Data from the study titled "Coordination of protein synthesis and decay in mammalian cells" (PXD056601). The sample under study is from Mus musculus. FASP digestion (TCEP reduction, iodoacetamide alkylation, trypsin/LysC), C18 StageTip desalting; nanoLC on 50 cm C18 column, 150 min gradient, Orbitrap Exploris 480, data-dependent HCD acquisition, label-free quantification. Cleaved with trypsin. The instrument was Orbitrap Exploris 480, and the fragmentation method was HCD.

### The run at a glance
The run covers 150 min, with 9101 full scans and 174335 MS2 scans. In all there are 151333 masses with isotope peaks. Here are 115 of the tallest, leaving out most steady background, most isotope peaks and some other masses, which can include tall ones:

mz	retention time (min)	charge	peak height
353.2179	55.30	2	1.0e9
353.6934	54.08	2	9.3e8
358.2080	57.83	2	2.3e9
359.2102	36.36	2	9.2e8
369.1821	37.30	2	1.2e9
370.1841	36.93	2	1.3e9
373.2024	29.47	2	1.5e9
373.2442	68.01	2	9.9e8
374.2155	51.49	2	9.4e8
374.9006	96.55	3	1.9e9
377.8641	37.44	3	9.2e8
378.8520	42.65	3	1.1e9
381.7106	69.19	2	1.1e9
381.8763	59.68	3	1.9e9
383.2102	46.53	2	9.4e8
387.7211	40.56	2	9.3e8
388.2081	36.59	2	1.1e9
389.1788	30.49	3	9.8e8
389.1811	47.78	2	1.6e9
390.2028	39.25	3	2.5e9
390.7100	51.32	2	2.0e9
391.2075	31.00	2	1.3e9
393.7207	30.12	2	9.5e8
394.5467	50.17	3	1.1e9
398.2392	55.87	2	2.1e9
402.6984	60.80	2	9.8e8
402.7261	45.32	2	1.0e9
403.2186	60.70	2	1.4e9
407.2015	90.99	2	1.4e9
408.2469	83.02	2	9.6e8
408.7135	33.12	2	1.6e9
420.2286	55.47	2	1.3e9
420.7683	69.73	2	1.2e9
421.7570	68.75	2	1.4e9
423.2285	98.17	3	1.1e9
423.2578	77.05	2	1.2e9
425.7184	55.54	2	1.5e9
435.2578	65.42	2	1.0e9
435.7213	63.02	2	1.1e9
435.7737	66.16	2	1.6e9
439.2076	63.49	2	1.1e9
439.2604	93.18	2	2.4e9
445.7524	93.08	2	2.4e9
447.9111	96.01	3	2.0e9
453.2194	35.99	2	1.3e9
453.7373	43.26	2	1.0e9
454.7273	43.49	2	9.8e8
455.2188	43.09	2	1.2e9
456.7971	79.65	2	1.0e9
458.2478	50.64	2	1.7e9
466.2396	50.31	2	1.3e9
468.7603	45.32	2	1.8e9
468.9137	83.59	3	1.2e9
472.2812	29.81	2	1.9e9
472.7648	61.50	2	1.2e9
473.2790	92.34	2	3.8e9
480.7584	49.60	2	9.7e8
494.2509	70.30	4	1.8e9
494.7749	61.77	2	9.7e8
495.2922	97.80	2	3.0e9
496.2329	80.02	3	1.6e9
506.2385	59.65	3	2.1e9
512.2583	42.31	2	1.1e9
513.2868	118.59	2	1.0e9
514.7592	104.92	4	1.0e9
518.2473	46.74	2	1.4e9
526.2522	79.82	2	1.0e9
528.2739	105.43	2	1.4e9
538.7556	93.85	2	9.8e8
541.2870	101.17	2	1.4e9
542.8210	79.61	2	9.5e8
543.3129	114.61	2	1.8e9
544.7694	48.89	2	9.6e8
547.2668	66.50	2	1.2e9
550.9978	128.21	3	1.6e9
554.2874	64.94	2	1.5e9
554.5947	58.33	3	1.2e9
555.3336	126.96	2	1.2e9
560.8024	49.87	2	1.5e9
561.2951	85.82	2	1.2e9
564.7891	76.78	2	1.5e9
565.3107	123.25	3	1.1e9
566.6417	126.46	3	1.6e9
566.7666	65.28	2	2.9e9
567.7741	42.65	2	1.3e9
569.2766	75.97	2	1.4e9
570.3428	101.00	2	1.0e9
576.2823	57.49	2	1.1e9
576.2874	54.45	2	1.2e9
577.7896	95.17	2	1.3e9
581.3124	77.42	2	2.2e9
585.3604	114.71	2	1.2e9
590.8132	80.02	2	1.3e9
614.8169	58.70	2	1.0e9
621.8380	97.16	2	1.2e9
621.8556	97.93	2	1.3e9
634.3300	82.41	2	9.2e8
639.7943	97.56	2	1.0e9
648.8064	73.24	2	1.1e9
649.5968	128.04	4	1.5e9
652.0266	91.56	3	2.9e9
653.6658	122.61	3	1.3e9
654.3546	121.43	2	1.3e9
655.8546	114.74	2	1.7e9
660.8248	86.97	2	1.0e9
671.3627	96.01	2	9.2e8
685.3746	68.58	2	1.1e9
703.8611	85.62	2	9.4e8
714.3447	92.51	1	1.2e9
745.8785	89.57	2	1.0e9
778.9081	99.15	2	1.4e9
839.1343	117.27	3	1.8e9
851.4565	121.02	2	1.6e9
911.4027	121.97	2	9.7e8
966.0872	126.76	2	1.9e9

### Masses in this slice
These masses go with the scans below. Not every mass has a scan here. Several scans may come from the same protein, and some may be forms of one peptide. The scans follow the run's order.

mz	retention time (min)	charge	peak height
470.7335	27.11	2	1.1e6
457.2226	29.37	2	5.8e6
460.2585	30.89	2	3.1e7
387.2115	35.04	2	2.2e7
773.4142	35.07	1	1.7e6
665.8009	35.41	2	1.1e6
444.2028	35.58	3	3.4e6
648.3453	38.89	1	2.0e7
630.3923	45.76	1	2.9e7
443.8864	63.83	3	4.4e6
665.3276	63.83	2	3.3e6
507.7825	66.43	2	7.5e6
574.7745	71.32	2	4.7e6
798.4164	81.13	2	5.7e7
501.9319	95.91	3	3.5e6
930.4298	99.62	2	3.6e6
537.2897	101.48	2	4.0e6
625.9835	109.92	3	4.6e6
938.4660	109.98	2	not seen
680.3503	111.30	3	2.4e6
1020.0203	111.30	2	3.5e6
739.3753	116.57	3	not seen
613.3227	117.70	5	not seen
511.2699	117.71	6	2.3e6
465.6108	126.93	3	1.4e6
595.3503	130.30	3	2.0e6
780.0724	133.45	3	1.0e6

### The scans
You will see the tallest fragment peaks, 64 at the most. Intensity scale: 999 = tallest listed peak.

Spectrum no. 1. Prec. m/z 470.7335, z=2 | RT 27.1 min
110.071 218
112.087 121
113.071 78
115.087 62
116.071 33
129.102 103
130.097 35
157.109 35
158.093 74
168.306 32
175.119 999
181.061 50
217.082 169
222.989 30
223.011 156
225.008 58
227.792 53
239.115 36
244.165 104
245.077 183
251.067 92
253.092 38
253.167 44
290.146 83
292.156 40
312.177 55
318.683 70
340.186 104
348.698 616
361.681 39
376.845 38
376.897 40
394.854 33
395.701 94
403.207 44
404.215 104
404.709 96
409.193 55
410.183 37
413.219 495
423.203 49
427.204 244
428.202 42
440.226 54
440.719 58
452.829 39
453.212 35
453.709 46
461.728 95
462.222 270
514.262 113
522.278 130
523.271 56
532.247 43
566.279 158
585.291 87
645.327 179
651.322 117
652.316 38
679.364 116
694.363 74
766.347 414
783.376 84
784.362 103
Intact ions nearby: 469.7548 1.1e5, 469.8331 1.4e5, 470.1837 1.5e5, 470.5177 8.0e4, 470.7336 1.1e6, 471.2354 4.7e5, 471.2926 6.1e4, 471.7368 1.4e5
Assigned peaks: no ion series assigned
Possible peptides: no peptide assigned

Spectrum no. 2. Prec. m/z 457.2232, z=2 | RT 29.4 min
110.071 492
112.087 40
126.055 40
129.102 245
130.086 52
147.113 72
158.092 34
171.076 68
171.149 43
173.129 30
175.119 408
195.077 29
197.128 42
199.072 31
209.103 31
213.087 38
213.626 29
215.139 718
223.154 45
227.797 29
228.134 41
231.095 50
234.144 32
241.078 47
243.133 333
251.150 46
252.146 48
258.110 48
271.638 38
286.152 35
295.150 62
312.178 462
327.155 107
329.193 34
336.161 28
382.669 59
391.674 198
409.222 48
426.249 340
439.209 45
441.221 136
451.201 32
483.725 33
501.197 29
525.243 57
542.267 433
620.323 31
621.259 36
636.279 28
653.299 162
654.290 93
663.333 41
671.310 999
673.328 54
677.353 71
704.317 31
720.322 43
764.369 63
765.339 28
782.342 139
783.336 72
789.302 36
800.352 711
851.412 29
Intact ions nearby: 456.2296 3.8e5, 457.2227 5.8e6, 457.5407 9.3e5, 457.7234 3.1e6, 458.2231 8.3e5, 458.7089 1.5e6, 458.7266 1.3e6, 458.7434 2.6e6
Assigned peaks:
175.119  y1 +R
312.178  y2 +H
441.221  y3 +E
542.267  y4 +T
271.638  y4++
671.310  y5 +E
336.161  y5++
800.352  y6 +E
243.133  b2 +LE
158.092  y1-NH3
295.150  y2-NH3
525.243  y4-NH3
653.299  y5-H2O
654.290  y5-NH3
327.155  y5-H2O++
782.342  y6-H2O
391.674  y6-H2O++
215.139  a2
213.087  int(ET-H2O)
231.095  int(ET)
110.071  immonium H
112.087  immonium R-NH3
Possible peptides:
1) LEETEHR (99%)

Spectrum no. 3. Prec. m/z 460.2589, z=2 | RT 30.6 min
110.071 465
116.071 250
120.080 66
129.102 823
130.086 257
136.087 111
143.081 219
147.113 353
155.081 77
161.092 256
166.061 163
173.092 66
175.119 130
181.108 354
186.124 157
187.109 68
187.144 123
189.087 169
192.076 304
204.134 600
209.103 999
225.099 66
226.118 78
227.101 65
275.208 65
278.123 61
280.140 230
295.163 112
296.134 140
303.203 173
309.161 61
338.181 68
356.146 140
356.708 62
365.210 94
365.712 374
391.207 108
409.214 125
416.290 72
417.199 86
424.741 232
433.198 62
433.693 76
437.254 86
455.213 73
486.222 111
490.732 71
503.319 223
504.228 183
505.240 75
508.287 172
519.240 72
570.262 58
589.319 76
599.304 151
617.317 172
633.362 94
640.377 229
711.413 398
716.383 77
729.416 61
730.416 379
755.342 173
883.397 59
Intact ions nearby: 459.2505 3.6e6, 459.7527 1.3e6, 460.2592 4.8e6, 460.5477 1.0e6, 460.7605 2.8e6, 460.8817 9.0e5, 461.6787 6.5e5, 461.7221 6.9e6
Assigned peaks:
147.113  y1 +K
204.134  y2 +G
303.203  y3 +V
416.290  y4 +L
503.319  y5 +S
640.377  y6 +H
711.413  y7 +A
424.741  y8++ +H
209.103  b2 +AH
280.140  b3 +A
417.199  b4 +H
504.228  b5 +S
617.317  b6 +L
309.161  b6++
716.383  b7 +V
129.102  y1-H2O
130.086  y1-NH3
186.124  y2-H2O
187.109  y2-NH3
486.222  b5-H2O
599.304  b6-H2O
181.108  a2
589.319  a6
225.099  int(HS)
278.123  int(AHS-H2O)
296.134  int(AHS)
338.181  int(HSL)
110.071  immonium H
Possible peptides:
1) AHAHSLVGK (99%)

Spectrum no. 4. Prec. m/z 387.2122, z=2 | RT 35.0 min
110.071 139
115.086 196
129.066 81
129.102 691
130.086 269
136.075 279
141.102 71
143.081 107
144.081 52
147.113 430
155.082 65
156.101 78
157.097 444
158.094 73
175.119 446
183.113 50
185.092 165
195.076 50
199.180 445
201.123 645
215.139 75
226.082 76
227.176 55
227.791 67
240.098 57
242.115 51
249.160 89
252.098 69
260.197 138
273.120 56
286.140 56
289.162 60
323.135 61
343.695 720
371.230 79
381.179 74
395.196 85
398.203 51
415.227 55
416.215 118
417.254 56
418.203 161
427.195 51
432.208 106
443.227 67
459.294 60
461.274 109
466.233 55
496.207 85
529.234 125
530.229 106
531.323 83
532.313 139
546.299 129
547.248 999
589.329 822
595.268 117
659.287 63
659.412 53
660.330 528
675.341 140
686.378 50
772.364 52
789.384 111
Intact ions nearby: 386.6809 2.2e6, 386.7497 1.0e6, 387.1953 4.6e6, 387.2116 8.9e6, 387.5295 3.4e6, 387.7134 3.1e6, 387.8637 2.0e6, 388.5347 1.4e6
Assigned peaks:
147.113  y1 +K
260.197  y2 +L
461.274  y4 +SN
532.313  y5 +A
589.329  y6 +G
686.378  y7 +P
343.695  y7++
185.092  b2 +SP
242.115  b3 +G
129.102  y1-H2O
130.086  y1-NH3
157.097  a2
273.120  int(ASN)
427.195  int(PGASN)
Possible peptides:
1) SPGASNLK (99%)
Apparently also in the isolation window: DIAANEENRK, 3+, precursor 387.19. Ions: y3 417.254, y4 546.299, y5 675.341, y6 789.384

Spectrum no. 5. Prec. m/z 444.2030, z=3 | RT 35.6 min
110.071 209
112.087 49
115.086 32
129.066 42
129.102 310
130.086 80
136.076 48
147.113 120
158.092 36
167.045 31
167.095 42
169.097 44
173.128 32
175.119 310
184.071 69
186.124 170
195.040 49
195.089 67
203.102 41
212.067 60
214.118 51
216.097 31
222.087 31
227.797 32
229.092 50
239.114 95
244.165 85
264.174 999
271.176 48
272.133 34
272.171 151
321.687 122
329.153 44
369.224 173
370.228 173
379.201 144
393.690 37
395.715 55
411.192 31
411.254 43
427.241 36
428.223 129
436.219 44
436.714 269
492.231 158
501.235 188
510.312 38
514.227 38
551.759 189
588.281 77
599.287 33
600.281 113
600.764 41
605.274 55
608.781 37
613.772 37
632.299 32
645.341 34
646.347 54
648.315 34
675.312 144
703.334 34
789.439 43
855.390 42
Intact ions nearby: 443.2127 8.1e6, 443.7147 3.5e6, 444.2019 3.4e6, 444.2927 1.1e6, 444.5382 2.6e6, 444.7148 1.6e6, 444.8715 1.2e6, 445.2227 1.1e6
Assigned peaks:
175.119  y1 +R
272.171  y2 +P
264.174  y4++ +VR
321.687  y5++ +D
379.201  y6++ +D
436.714  y7++ +D
501.235  y8++ +E
551.759  y9++ +T
608.781  y10++ +N
229.092  b2 +NN
158.092  y1-NH3
510.312  y4-NH3
855.390  y7-NH3
492.231  y8-H2O++
212.067  b2-NH3
216.097  int(NT)
112.087  immonium R-NH3
Possible peptides:
1) NNTEDDDVRPR (99%)

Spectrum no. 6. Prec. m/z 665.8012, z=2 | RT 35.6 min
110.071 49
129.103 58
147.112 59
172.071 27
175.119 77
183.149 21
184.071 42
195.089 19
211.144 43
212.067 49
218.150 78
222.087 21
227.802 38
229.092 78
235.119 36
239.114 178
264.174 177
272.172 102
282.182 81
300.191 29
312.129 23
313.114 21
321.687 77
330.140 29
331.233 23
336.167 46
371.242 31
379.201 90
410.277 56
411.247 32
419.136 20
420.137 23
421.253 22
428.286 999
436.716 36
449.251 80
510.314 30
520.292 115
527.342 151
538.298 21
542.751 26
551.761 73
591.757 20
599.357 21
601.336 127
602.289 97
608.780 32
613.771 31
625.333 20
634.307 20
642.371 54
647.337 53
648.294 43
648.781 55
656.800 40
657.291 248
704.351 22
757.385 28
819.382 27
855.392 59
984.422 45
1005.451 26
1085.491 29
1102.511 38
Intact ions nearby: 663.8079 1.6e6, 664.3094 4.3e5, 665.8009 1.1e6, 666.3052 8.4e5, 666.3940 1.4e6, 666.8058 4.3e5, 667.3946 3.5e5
Same neutral mass as scan 5, in a different charge state and at about the same time. Recurring here: scan 5's b2, y1, y2, y5++, y6++, y7++, y9++ and y10++.
Assigned peaks:
175.119  y1 +R
272.172  y2 +P
527.342  y4 +VR
642.371  y5 +D
321.687  y5++
379.201  y6++ +D
436.716  y7++ +D
1102.511  y9 +TE
551.761  y9++
608.780  y10++ +N
229.092  b2 +NN
330.140  b3 +T
411.247  y3-NH3
510.314  y4-NH3
855.392  y7-NH3
1085.491  y9-NH3
542.751  y9-H2O++
212.067  b2-NH3
312.129  b3-H2O
313.114  b3-NH3
656.800  precursor-H2O++
657.291  precursor-NH3++
Possible peptides:
1) NNTEDDDVRPR (99%)

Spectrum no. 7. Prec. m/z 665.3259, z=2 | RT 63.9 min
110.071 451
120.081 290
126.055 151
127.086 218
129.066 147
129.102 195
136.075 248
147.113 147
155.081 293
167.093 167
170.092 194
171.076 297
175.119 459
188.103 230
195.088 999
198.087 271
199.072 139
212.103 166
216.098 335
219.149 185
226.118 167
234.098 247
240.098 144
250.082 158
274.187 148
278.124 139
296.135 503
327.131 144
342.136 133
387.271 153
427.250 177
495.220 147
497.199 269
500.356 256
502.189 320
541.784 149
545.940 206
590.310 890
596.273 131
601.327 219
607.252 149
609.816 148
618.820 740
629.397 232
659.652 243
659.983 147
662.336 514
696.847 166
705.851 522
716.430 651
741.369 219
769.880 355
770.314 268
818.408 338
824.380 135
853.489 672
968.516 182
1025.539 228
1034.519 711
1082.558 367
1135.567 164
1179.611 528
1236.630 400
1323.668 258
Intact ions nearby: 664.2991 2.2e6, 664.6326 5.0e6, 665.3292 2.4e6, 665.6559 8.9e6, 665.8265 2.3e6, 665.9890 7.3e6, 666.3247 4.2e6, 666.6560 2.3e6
Assigned peaks:
147.113  y1 +K
495.220  y4 +C[Carbamidomethyl]ST
596.273  y5 +T
824.380  y7 +DL
1034.519  y9 +PL
1135.567  y10 +T
195.088  b2 +GH
296.135  b3 +T
129.102  y1-H2O
278.124  b3-H2O
167.093  a2
110.071  immonium H
Possible peptides:
1) GHTPLDLTC[Carbamidomethyl]STK (99%)
Apparently also in the isolation window: QSSGPGASSGPGGDHSELIVR, 3+, precursor 665.65. Ions: y1 175.119, b2 216.098, y2 274.187, y3 387.271, y4 500.356, y5 629.397, y6 716.430, y7 853.489, y8 968.516, y9 1025.539, y10 1082.558, y11 1179.611, y12 1236.630, y13 1323.668

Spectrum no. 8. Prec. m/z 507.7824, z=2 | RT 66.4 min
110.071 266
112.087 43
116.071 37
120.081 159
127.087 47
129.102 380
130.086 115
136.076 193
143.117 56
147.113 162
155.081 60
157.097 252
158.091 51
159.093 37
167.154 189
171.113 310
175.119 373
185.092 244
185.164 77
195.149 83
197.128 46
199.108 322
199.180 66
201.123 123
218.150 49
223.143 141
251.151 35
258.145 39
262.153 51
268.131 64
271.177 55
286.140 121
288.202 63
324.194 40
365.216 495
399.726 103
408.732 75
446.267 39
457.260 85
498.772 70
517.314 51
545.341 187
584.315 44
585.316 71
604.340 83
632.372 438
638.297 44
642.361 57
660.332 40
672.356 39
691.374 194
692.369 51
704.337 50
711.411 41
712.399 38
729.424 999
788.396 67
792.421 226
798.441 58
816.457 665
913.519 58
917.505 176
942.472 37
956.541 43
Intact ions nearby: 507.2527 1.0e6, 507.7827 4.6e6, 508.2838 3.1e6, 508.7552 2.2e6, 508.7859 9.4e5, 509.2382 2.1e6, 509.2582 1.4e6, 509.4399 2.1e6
Assigned peaks:
175.119  y1 +R
288.202  y2 +L
545.341  y5 +GSL
632.372  y6 +S
729.424  y7 +P
365.216  y7++
816.457  y8 +S
408.732  y8++
913.519  y9 +P
457.260  y9++
199.108  b2 +TP
286.140  b3 +S
158.091  y1-NH3
271.177  y2-NH3
711.411  y7-H2O
712.399  y7-NH3
798.441  y8-H2O
399.726  y8-H2O++
268.131  b3-H2O
171.113  a2
258.145  a3
498.772  precursor-H2O++
157.097  int(PS-CO)
185.092  int(PS)
201.123  int(SL)
112.087  immonium R-NH3
Possible peptides:
1) TPSPSGSLLR (99%)

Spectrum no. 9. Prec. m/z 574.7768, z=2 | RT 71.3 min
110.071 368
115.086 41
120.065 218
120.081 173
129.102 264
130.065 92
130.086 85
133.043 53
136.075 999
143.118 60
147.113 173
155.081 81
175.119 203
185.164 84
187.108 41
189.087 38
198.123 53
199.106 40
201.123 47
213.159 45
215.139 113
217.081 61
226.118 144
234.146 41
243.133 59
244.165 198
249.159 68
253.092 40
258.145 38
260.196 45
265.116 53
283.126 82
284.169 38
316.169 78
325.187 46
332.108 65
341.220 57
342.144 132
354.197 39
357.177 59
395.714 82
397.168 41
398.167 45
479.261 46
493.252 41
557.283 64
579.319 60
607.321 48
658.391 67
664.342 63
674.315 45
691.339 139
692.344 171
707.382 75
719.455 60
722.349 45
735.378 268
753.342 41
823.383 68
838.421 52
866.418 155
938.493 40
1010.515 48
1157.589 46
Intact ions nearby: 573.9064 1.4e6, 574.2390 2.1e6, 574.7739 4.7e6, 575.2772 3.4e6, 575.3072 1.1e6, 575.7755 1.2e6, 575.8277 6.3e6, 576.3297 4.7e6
Assigned peaks:
120.065  y1 +T
283.126  y2 +Y
243.133  b2 +LE
357.177  b3 +N
607.321  b5 +LH
664.342  b6 +G
735.378  b7 +A
866.418  b8 +M
265.116  y2-H2O
215.139  a2
707.382  a7
838.421  a8
397.168  int(HGAM)
110.071  immonium H
136.075  immonium Y
Possible peptides:
1) LENLHGAMYT (90%)

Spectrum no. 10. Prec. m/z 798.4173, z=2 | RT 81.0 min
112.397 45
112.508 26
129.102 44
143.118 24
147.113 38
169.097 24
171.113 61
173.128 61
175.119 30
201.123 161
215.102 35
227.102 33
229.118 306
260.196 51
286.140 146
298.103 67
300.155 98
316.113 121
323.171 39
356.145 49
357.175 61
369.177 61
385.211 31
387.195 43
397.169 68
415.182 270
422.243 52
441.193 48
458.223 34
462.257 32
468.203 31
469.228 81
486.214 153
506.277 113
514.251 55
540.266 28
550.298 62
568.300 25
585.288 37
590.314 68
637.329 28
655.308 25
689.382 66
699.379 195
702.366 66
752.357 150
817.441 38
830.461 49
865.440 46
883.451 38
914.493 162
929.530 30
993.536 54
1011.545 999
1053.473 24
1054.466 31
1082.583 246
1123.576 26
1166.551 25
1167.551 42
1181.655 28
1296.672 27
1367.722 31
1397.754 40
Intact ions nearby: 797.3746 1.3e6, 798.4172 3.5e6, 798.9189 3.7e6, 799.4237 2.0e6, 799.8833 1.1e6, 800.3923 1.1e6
Assigned peaks:
147.113  y1 +K
260.196  y2 +L
462.257  y4 +SD
590.314  y5 +Q
689.382  y6 +V
817.441  y7 +Q
914.493  y8 +P
1011.545  y9 +P
506.277  y9++
1082.583  y10 +A
1181.655  y11 +V
1296.672  y12 +D
1367.722  y13 +A
229.118  b2 +VE
300.155  b3 +A
415.182  b4 +D
514.251  b5 +V
585.288  b6 +A
129.102  y1-H2O
993.536  y9-H2O
397.169  b4-H2O
201.123  a2
143.118  int(VA-CO)
169.097  int(AP)
171.113  int(VA)
215.102  int(DV)
286.140  int(ADV)
298.103  int(EAD-H2O)
316.113  int(EAD)
323.171  int(PPQ)
357.175  int(ADVA)
550.298  int(PPQVQ)
637.329  int(PPQVQS)
655.308  int(PQVQSD)
Possible peptides:
1) VEADVAPPQVQSDLK (75%)
2) anything else (25%)

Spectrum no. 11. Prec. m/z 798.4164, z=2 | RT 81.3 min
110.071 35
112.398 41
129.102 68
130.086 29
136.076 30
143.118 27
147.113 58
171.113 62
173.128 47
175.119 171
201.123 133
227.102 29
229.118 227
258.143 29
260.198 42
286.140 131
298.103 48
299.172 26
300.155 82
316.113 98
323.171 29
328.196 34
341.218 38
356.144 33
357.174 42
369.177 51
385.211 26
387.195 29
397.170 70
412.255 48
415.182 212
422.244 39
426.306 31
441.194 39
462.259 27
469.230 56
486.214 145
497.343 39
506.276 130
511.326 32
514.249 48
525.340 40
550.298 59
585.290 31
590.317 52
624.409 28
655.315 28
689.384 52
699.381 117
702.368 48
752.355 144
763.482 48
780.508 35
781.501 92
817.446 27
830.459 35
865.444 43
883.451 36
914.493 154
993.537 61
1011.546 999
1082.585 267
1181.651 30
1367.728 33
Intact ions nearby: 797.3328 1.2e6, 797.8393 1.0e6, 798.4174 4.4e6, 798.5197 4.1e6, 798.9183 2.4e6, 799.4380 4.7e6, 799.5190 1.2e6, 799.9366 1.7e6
Assigned peaks:
147.113  y1 +K
260.198  y2 +L
462.259  y4 +SD
590.317  y5 +Q
689.384  y6 +V
817.446  y7 +Q
914.493  y8 +P
1011.546  y9 +P
506.276  y9++
1082.585  y10 +A
1181.651  y11 +V
1367.728  y13 +AD
229.118  b2 +VE
300.155  b3 +A
415.182  b4 +D
514.249  b5 +V
585.290  b6 +A
129.102  y1-H2O
130.086  y1-NH3
993.537  y9-H2O
397.170  b4-H2O
201.123  a2
143.118  int(VA-CO)
171.113  int(VA)
286.140  int(ADV)
298.103  int(EAD-H2O)
316.113  int(EAD)
323.171  int(PPQ)
357.174  int(ADVA)
550.298  int(PPQVQ)
Possible peptides:
1) VEADVAPPQVQSDLK (75%)
2) anything else (25%)

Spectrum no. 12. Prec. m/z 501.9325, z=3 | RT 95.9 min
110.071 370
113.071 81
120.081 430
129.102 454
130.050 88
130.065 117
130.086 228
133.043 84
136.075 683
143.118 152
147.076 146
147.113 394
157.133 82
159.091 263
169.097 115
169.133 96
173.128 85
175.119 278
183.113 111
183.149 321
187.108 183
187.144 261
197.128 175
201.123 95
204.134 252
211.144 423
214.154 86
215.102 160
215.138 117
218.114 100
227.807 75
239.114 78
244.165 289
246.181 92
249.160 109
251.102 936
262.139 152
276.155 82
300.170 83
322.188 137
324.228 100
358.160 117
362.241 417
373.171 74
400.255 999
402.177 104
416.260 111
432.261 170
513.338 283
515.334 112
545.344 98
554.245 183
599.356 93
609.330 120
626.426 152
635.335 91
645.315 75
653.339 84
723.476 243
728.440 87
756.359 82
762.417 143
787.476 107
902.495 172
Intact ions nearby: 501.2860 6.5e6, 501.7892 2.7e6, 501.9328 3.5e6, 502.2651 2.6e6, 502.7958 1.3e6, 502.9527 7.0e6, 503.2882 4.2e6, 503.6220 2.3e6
Assigned peaks:
147.113  y1 +K
262.139  y2 +D
554.245  y4 +YE
322.188  b3 +LAH
653.339  b6 +PFS
129.102  y1-H2O
130.086  y1-NH3
373.171  y3-H2O
635.335  b6-H2O
157.133  a2
110.071  immonium H
120.081  immonium F
136.075  immonium Y
Possible peptides:
1) LAHPFSLAIYEDK (90%)
Apparently also in the isolation window: DYPLIPVGK, 2+, precursor 501.29. Ions: y2 204.134, y4 400.255, y5 513.338, y6 626.426, y7 723.476

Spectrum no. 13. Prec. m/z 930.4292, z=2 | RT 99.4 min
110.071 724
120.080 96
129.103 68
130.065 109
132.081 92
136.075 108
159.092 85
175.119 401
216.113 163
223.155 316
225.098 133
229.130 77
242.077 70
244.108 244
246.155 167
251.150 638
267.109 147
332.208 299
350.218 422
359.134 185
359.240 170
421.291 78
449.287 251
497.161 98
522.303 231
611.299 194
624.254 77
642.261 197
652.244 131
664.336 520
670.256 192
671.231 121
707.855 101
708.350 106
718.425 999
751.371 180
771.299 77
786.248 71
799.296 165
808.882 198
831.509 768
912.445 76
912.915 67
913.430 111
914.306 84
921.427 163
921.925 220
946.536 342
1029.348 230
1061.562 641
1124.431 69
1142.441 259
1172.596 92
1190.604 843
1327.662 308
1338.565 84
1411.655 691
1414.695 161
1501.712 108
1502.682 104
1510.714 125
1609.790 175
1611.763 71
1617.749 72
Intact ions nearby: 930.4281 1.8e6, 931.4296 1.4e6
Assigned peaks:
175.119  y1 +R
246.155  y2 +A
359.240  y3 +L
522.303  y4 +Y
718.425  y6 +PV
831.509  y7 +L
946.536  y8 +D
1061.562  y9 +D
1190.604  y10 +E
1327.662  y11 +H
664.336  y11++
1414.695  y12 +S
707.855  y12++
751.371  y13++ +S
808.882  y14++ +D
244.108  b2 +GW
359.134  b3 +D
670.256  b6 +SSH
799.296  b7 +E
1029.348  b9 +DD
1142.441  b10 +L
1338.565  b12 +PV
229.130  y2-NH3
1172.596  y10-H2O
652.244  b6-H2O
1124.431  b10-H2O
216.113  a2
642.261  a6
921.427  precursor-H2O++
921.925  precursor-NH3++
225.098  int(SH)
267.109  int(HE)
497.161  int(HEDD)
110.071  immonium H
136.075  immonium Y
159.092  immonium W
708.350  y12++ iso1
Possible peptides:
1) GWDSSHEDDLPVYLAR (99%)

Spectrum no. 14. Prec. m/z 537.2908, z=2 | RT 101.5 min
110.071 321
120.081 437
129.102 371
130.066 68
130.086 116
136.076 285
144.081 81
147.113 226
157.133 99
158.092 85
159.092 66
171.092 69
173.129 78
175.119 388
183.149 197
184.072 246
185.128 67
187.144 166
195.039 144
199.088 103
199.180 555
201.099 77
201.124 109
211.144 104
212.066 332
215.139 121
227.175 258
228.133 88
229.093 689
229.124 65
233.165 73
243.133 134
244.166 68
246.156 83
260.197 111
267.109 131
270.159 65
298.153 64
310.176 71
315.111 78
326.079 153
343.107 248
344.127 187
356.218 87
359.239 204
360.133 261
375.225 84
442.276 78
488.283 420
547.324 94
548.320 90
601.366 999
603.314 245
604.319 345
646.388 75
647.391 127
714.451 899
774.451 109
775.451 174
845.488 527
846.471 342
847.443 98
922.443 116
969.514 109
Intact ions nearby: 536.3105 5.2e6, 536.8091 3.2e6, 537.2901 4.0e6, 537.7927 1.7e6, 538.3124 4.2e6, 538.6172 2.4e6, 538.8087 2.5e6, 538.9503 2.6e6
Assigned peaks:
175.119  y1 +R
246.156  y2 +A
359.239  y3 +L
488.283  y4 +E
601.366  y5 +L
714.451  y6 +L
845.488  y7 +M
229.093  b2 +NN
360.133  b3 +M
158.092  y1-NH3
212.066  b2-NH3
343.107  b3-NH3
201.099  a2
157.133  int(LA-CO)
185.128  int(LA)
199.180  int(LL-CO)
215.139  int(LE-CO)
227.175  int(LL)
243.133  int(LE)
356.218  int(LLE)
Possible peptides:
1) NNMLLELAR (99%)

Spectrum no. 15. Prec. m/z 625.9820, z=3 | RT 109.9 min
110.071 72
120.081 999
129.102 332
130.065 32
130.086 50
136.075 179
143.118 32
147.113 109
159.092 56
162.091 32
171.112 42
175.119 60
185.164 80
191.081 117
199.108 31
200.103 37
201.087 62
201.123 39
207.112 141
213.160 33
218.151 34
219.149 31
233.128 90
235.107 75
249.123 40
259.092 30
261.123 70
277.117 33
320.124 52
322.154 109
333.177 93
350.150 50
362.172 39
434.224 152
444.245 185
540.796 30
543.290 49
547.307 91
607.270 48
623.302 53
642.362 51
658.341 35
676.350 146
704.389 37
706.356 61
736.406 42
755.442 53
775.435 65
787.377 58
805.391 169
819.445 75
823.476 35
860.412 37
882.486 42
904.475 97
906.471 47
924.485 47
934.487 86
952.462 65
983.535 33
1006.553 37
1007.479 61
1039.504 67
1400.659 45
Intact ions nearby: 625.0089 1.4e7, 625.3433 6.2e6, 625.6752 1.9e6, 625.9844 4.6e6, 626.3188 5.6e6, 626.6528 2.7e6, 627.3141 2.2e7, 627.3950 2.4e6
Assigned peaks:
147.113  y1 +K
333.177  y3 +GE
434.224  y4 +T
547.307  y5 +L
676.350  y6 +E
805.391  y7 +E
952.462  y8 +F
1039.504  y9 +S
1400.659  y12 +PYT
235.107  b2 +FS
736.406  b6
924.485  b8 +TS
129.102  y1-H2O
130.086  y1-NH3
658.341  y6-H2O
787.377  y7-H2O
819.445  b7-H2O
906.471  b8-H2O
207.112  a2
201.123  int(SL)
233.128  int(PY-CO)
249.123  int(FE-CO)
259.092  int(EE)
261.123  int(PY)
277.117  int(FE)
362.172  int(PYT)
120.081  immonium F
136.075  immonium Y
Possible peptides:
1) FSLKPYTSFEELTGEK (99%)

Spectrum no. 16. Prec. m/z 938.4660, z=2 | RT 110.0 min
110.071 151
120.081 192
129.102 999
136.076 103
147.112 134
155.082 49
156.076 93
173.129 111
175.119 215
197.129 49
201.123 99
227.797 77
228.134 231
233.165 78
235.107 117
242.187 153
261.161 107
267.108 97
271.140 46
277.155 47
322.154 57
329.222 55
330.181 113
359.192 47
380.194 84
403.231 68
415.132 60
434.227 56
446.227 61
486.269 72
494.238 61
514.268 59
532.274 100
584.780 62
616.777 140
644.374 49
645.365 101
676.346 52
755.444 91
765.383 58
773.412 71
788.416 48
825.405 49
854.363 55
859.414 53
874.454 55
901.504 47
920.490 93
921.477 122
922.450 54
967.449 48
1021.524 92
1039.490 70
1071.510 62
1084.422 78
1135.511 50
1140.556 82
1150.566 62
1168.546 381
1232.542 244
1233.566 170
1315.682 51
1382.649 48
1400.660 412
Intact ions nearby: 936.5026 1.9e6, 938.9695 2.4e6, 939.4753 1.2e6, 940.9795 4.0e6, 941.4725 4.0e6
The same neutral mass as scan 15, in a different charge state and at about the same time. Recurring here: that scan's b2, y1, y4, y6, y9 and y12.
Assigned peaks:
147.112  y1 +K
434.227  y4 +TGE
676.346  y6 +EL
1039.490  y9 +SFE
1140.556  y10 +T
1400.660  y12 +PY
235.107  b2 +FS
129.102  y1-H2O
1382.649  y12-H2O
330.181  b3-H2O
120.081  immonium F
136.076  immonium Y
Possible peptides:
1) FSLKPYTSFEELTGEK (90%)

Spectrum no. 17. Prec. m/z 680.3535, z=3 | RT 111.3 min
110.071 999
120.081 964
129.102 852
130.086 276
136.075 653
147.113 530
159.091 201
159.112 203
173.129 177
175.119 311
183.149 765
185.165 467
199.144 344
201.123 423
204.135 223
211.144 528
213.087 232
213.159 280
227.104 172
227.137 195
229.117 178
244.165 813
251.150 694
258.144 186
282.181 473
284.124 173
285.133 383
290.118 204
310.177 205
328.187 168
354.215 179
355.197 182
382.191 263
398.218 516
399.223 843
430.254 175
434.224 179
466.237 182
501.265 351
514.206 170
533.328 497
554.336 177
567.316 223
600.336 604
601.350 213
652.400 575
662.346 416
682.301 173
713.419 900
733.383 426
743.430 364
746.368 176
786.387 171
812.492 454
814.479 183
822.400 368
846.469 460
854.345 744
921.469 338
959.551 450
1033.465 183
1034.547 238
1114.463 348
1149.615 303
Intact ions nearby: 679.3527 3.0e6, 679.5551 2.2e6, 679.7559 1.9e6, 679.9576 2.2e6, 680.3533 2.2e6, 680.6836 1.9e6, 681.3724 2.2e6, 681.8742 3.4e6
Assigned peaks:
147.113  y1 +K
244.165  y2 +P
501.265  y4 +EQ
600.336  y5 +V
713.419  y6 +I
812.492  y7 +V
213.087  b2 +DP
284.124  b3 +A
682.301  b7
854.345  b9 +DG
1114.463  b11 +PY
129.102  y1-H2O
130.086  y1-NH3
227.137  y2-NH3
354.215  y3-H2O
355.197  y3-NH3
136.075  immonium Y
Possible peptides:
1) DPAPETADGPYLVIVEQPK (90%)

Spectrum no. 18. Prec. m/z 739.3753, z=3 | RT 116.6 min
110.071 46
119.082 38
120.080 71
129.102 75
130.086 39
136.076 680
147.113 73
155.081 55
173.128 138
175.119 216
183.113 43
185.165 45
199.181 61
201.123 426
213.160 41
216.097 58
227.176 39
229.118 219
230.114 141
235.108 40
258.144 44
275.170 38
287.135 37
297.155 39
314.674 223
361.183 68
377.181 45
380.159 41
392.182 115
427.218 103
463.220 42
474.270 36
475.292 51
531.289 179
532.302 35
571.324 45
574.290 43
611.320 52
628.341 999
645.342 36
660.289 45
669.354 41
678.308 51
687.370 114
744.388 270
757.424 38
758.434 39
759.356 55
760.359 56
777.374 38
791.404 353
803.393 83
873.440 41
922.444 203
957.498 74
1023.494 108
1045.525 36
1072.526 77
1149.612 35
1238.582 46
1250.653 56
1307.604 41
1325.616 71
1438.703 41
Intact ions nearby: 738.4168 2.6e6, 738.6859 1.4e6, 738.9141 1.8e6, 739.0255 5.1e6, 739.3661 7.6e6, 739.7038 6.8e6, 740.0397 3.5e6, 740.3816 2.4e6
Assigned peaks:
147.113  y1 +K
275.170  y2 +Q
475.292  y4 +TV
687.370  y6 +PD
744.388  y7 +G
957.498  y10 +GGV
1072.526  y11 +D
230.114  b2 +TQ
377.181  b3 +F
803.393  b7
1045.525  b9 +IE
129.102  y1-H2O
130.086  y1-NH3
258.144  y2-NH3
669.354  y6-H2O
120.080  immonium F
Possible peptides:
1) TQFPTLDIEVDGGVGPDTVQK (99%)
Apparently also in the isolation window: DLYANTVLSGGTTMYPGIADR, 3+, precursor 739.03. Ions: y1 175.119, b2 229.118, y3 361.183, b3 392.182, b4 463.220, y4 474.270, y5 531.289, y6 628.341, b6 678.308, b7 777.374, y7 791.404, y8 922.444, y9 1023.494, y12 1238.582, y13 1325.616, y14 1438.703

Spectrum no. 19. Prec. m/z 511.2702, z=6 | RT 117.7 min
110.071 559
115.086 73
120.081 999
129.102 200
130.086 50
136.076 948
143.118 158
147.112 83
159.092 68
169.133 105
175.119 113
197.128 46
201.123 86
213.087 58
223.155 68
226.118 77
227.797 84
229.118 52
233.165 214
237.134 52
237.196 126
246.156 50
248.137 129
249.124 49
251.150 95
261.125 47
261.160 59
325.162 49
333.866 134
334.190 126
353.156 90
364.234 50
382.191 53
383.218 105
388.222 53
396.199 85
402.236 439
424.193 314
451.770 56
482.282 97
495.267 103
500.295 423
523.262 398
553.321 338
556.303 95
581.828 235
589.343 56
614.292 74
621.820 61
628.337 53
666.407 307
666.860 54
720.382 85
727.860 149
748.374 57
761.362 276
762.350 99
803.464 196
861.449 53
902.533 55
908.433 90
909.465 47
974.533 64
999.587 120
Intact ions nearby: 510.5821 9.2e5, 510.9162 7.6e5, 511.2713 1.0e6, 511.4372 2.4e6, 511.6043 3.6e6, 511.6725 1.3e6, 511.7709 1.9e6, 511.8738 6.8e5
Assigned peaks:
175.119  y1 +R
246.156  y2 +A
383.218  y3 +H
482.282  y4 +V
553.321  y5 +A
666.407  y6 +L
803.464  y7 +H
402.236  y7++
902.533  y8 +V
451.770  y8++
999.587  y9 +P
500.295  y9++
333.866  y9+++
581.828  y10++ +Y
388.222  y10+++
353.156  b4
424.193  b5 +A
523.262  b6 +V
748.374  b8 +PQ
861.449  b9 +I
974.533  b10 +L
556.303  b11++ +H
621.820  b12++ +M
727.860  b14++ +PD
325.162  a4
396.199  a5
495.267  a6
720.382  a8
169.133  int(VP-CO)
197.128  int(VP)
213.087  int(PD)
223.155  int(LH-CO)
226.118  int(PQ)
237.134  int(VH)
251.150  int(LH)
261.125  int(YP)
364.234  int(ILH)
382.191  int(LHM)
589.343  int(PQILH)
110.071  immonium H
120.081  immonium F
136.076  immonium Y
Possible peptides:
1) SGAHAVPQILHMPDFEGLYPVHLAVHAR (99%)

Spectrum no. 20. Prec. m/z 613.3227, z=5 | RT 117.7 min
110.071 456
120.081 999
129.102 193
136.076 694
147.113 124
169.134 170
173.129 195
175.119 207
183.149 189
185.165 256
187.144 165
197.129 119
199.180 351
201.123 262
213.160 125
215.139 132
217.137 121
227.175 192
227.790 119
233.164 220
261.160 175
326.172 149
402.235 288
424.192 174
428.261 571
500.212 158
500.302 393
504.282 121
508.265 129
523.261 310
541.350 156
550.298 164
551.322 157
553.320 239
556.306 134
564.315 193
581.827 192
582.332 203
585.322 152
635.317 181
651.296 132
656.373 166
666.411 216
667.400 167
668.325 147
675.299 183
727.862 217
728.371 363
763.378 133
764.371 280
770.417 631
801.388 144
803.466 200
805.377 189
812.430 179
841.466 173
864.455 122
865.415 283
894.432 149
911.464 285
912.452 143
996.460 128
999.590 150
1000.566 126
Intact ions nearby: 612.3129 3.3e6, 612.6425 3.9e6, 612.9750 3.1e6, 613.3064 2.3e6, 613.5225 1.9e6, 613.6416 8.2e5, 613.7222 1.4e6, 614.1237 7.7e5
Same neutral mass as scan 19, in a different charge state and at about the same time. Shared peaks include that scan's y1, y5, y6, y7, y7++, y9, y9++ and y10++.
Assigned peaks:
175.119  y1 +R
553.320  y5
666.411  y6 +L
803.466  y7 +H
402.235  y7++
999.590  y9 +PV
500.302  y9++
581.827  y10++ +Y
424.192  b5
523.261  b6 +V
556.306  b11++
727.862  b14++ +MPD
801.388  b15++ +F
894.432  b17++ +EG
110.071  immonium H
120.081  immonium F
136.076  immonium Y
582.332  y10++ iso1
Possible peptides:
1) SGAHAVPQILHMPDFEGLYPVHLAVHAR (90%)

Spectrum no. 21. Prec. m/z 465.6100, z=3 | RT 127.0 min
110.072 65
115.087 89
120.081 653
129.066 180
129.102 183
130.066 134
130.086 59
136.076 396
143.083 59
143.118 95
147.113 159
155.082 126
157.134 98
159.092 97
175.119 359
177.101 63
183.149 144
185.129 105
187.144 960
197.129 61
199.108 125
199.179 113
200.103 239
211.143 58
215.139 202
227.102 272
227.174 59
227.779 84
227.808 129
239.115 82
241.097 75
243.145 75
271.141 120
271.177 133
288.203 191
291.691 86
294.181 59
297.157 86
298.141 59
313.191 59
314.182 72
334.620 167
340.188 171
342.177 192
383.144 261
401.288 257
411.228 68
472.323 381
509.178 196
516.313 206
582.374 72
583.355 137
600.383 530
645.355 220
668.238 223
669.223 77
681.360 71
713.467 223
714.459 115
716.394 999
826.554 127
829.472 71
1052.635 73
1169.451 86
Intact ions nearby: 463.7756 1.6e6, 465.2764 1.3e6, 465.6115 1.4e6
Assigned peaks:
175.119  y1 +R
288.203  y2 +L
401.288  y3 +L
472.323  y4 +A
600.383  y5 +Q
713.467  y6 +L
826.554  y7 +L
129.066  b2 +AG
200.103  b3 +A
271.141  b4 +A
342.177  b5 +A
681.360  b8 +PEL
271.177  y2-NH3
583.355  y5-NH3
243.145  a4
314.182  a5
298.141  int(APE)
340.188  int(PEL)
Possible peptides:
1) AGAAAPELLQALLR at M+1 (99%)

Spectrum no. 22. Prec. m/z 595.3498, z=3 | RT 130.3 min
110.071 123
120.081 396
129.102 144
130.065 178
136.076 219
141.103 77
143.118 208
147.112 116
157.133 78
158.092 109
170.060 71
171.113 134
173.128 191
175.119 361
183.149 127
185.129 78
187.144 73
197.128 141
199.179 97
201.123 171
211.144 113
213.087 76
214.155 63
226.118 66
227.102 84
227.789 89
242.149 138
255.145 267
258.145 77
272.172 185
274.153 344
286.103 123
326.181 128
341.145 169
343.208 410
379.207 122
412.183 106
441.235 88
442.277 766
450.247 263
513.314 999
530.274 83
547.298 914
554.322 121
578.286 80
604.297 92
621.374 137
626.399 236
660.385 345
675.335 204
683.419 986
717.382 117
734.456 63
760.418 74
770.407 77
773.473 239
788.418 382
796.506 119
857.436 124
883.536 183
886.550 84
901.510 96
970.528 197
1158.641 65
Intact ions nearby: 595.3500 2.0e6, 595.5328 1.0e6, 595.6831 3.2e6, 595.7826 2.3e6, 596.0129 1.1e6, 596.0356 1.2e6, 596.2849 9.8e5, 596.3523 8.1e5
Assigned peaks:
175.119  y1 +R
272.172  y2 +P
343.208  y3 +A
442.277  y4 +V
513.314  y5 +A
626.399  y6 +L
683.419  y7 +G
796.506  y8 +L
883.536  y9 +S
211.144  b2 +LP
554.322  b5 +ITE
717.382  b6 +Y
788.418  b7 +A
901.510  b8 +L
1158.641  b11 +SLG
158.092  y1-NH3
255.145  y2-NH3
326.181  y3-NH3
770.407  b7-H2O
970.528  b9-H2O
183.149  a2
143.118  int(LG-CO)
157.133  int(AL-CO)
171.113  int(LG)
173.128  int(LS-CO)
185.129  int(AL)
201.123  int(LS)
242.149  int(GLA)
258.145  int(SLG)
441.235  int(PITE)
604.297  int(PITEY)
675.335  int(PITEYA)
136.076  immonium Y
Possible peptides:
1) LPITEYALSLGLAVAPR (99%)

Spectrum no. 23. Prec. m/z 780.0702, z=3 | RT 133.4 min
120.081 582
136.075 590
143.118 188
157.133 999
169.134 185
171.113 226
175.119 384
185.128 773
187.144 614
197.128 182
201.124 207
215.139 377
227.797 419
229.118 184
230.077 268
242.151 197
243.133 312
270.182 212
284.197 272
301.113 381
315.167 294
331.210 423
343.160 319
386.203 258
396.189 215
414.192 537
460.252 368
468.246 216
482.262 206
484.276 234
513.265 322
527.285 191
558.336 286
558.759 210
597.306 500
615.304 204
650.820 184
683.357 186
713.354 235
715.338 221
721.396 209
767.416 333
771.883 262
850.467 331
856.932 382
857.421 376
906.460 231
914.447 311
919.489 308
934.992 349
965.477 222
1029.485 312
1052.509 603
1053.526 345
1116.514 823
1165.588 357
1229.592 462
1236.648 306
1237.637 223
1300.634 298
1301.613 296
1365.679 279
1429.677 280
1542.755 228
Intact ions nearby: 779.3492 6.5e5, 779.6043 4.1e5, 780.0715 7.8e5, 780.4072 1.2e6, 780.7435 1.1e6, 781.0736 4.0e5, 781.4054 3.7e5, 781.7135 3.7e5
Assigned peaks:
175.119  y1 +R
331.210  y3 +GV
460.252  y4 +E
597.306  y5 +H
767.416  y7 +GL
914.447  y8 +M[Oxidation]
1029.485  y9 +D
1116.514  y10 +S
558.759  y10++
1229.592  y11 +L
615.304  y11++
1300.634  y12 +A
650.820  y12++
1429.677  y13 +E
715.338  y13++
1542.755  y14 +L
771.883  y14++
856.932  y16++ +GL
906.460  y17++ +V
185.128  b2 +LA
242.151  b3 +G
414.192  b5 +GD
527.285  b6 +L
965.477  y9-CH4SO
1052.509  y10-CH4SO
1365.679  y13-CH4SO
396.189  b5-H2O
157.133  a2
386.203  a5
143.118  int(GL-CO)
171.113  int(GL)
201.124  int(LS)
215.139  int(LE-CO)
229.118  int(DL)
230.077  int(GGD)
243.133  int(LE)
270.182  int(LVG)
284.197  int(GLL)
301.113  int(AGGD)
343.160  int(GGDL)
Possible peptides:
1) LAGGDLVGLLEALSDM[Oxidation]GLHEGVR (99%)

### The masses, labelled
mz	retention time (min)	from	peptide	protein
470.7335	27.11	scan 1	unlabelled	-
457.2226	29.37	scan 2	LEETEHR	Ddx10
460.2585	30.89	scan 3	AHAHSLVGK	Nfkb2
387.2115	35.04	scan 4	SPGASNLK	Nfkb2
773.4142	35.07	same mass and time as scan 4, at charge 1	SPGASNLK	Nfkb2
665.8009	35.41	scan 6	NNTEDDDVRPR	Ddx10
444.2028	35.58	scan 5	NNTEDDDVRPR	Ddx10
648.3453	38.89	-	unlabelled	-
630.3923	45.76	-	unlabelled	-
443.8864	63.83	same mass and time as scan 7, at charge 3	GHTPLDLTC[Carbamidomethyl]STK	Nfkb2
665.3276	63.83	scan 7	GHTPLDLTC[Carbamidomethyl]STK	Nfkb2
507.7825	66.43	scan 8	TPSPSGSLLR	Nfkb2
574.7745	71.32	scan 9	LENLHGAMYT	Rnf181
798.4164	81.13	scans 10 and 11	VEADVAPPQVQSDLK (uncertain)	-
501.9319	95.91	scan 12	LAHPFSLAIYEDK	Ldlr
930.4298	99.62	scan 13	GWDSSHEDDLPVYLAR	Dpysl3
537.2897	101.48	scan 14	NNMLLELAR	Rnf181
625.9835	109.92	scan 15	FSLKPYTSFEELTGEK	Ptgs2
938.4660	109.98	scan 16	FSLKPYTSFEELTGEK	Ptgs2
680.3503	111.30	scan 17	DPAPETADGPYLVIVEQPK	Nfkb2
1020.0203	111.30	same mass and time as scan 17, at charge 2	DPAPETADGPYLVIVEQPK	Nfkb2
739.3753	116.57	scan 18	TQFPTLDIEVDGGVGPDTVQK	Rpe
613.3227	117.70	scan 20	SGAHAVPQILHMPDFEGLYPVHLAVHAR	Nfkb2
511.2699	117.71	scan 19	SGAHAVPQILHMPDFEGLYPVHLAVHAR	Nfkb2
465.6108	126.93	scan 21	AGAAAPELLQALLR at M+1	Nfkb2
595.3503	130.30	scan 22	LPITEYALSLGLAVAPR	Ddx10
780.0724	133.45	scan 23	LAGGDLVGLLEALSDM[Oxidation]GLHEGVR	Nfkb2

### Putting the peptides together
- Scans 2, 5, 6 and 22: 3 peptides of Probable ATP-dependent RNA helicase DDX10 (Ddx10, Q80Y44). These scans cover residues 494-510, 567-573 and 829-839 of its 875 residues.
- Scans 3, 4, 7, 8, 17, 19, 20, 21 and 23: 8 peptides of Nuclear factor NF-kappa-B p100 subunit (Nfkb2, Q9WTK5). These scans cover residues 29-47, 104-112, 222-229, 570-611, 730-741, 810-819 and 823-845 of its 899 residues.
- Scans 9 and 14: 2 peptides of E3 ubiquitin-protein ligase RNF181 (Rnf181, Q9CY62). These scans cover residues 21-29 and 156-165 of its 165 residues.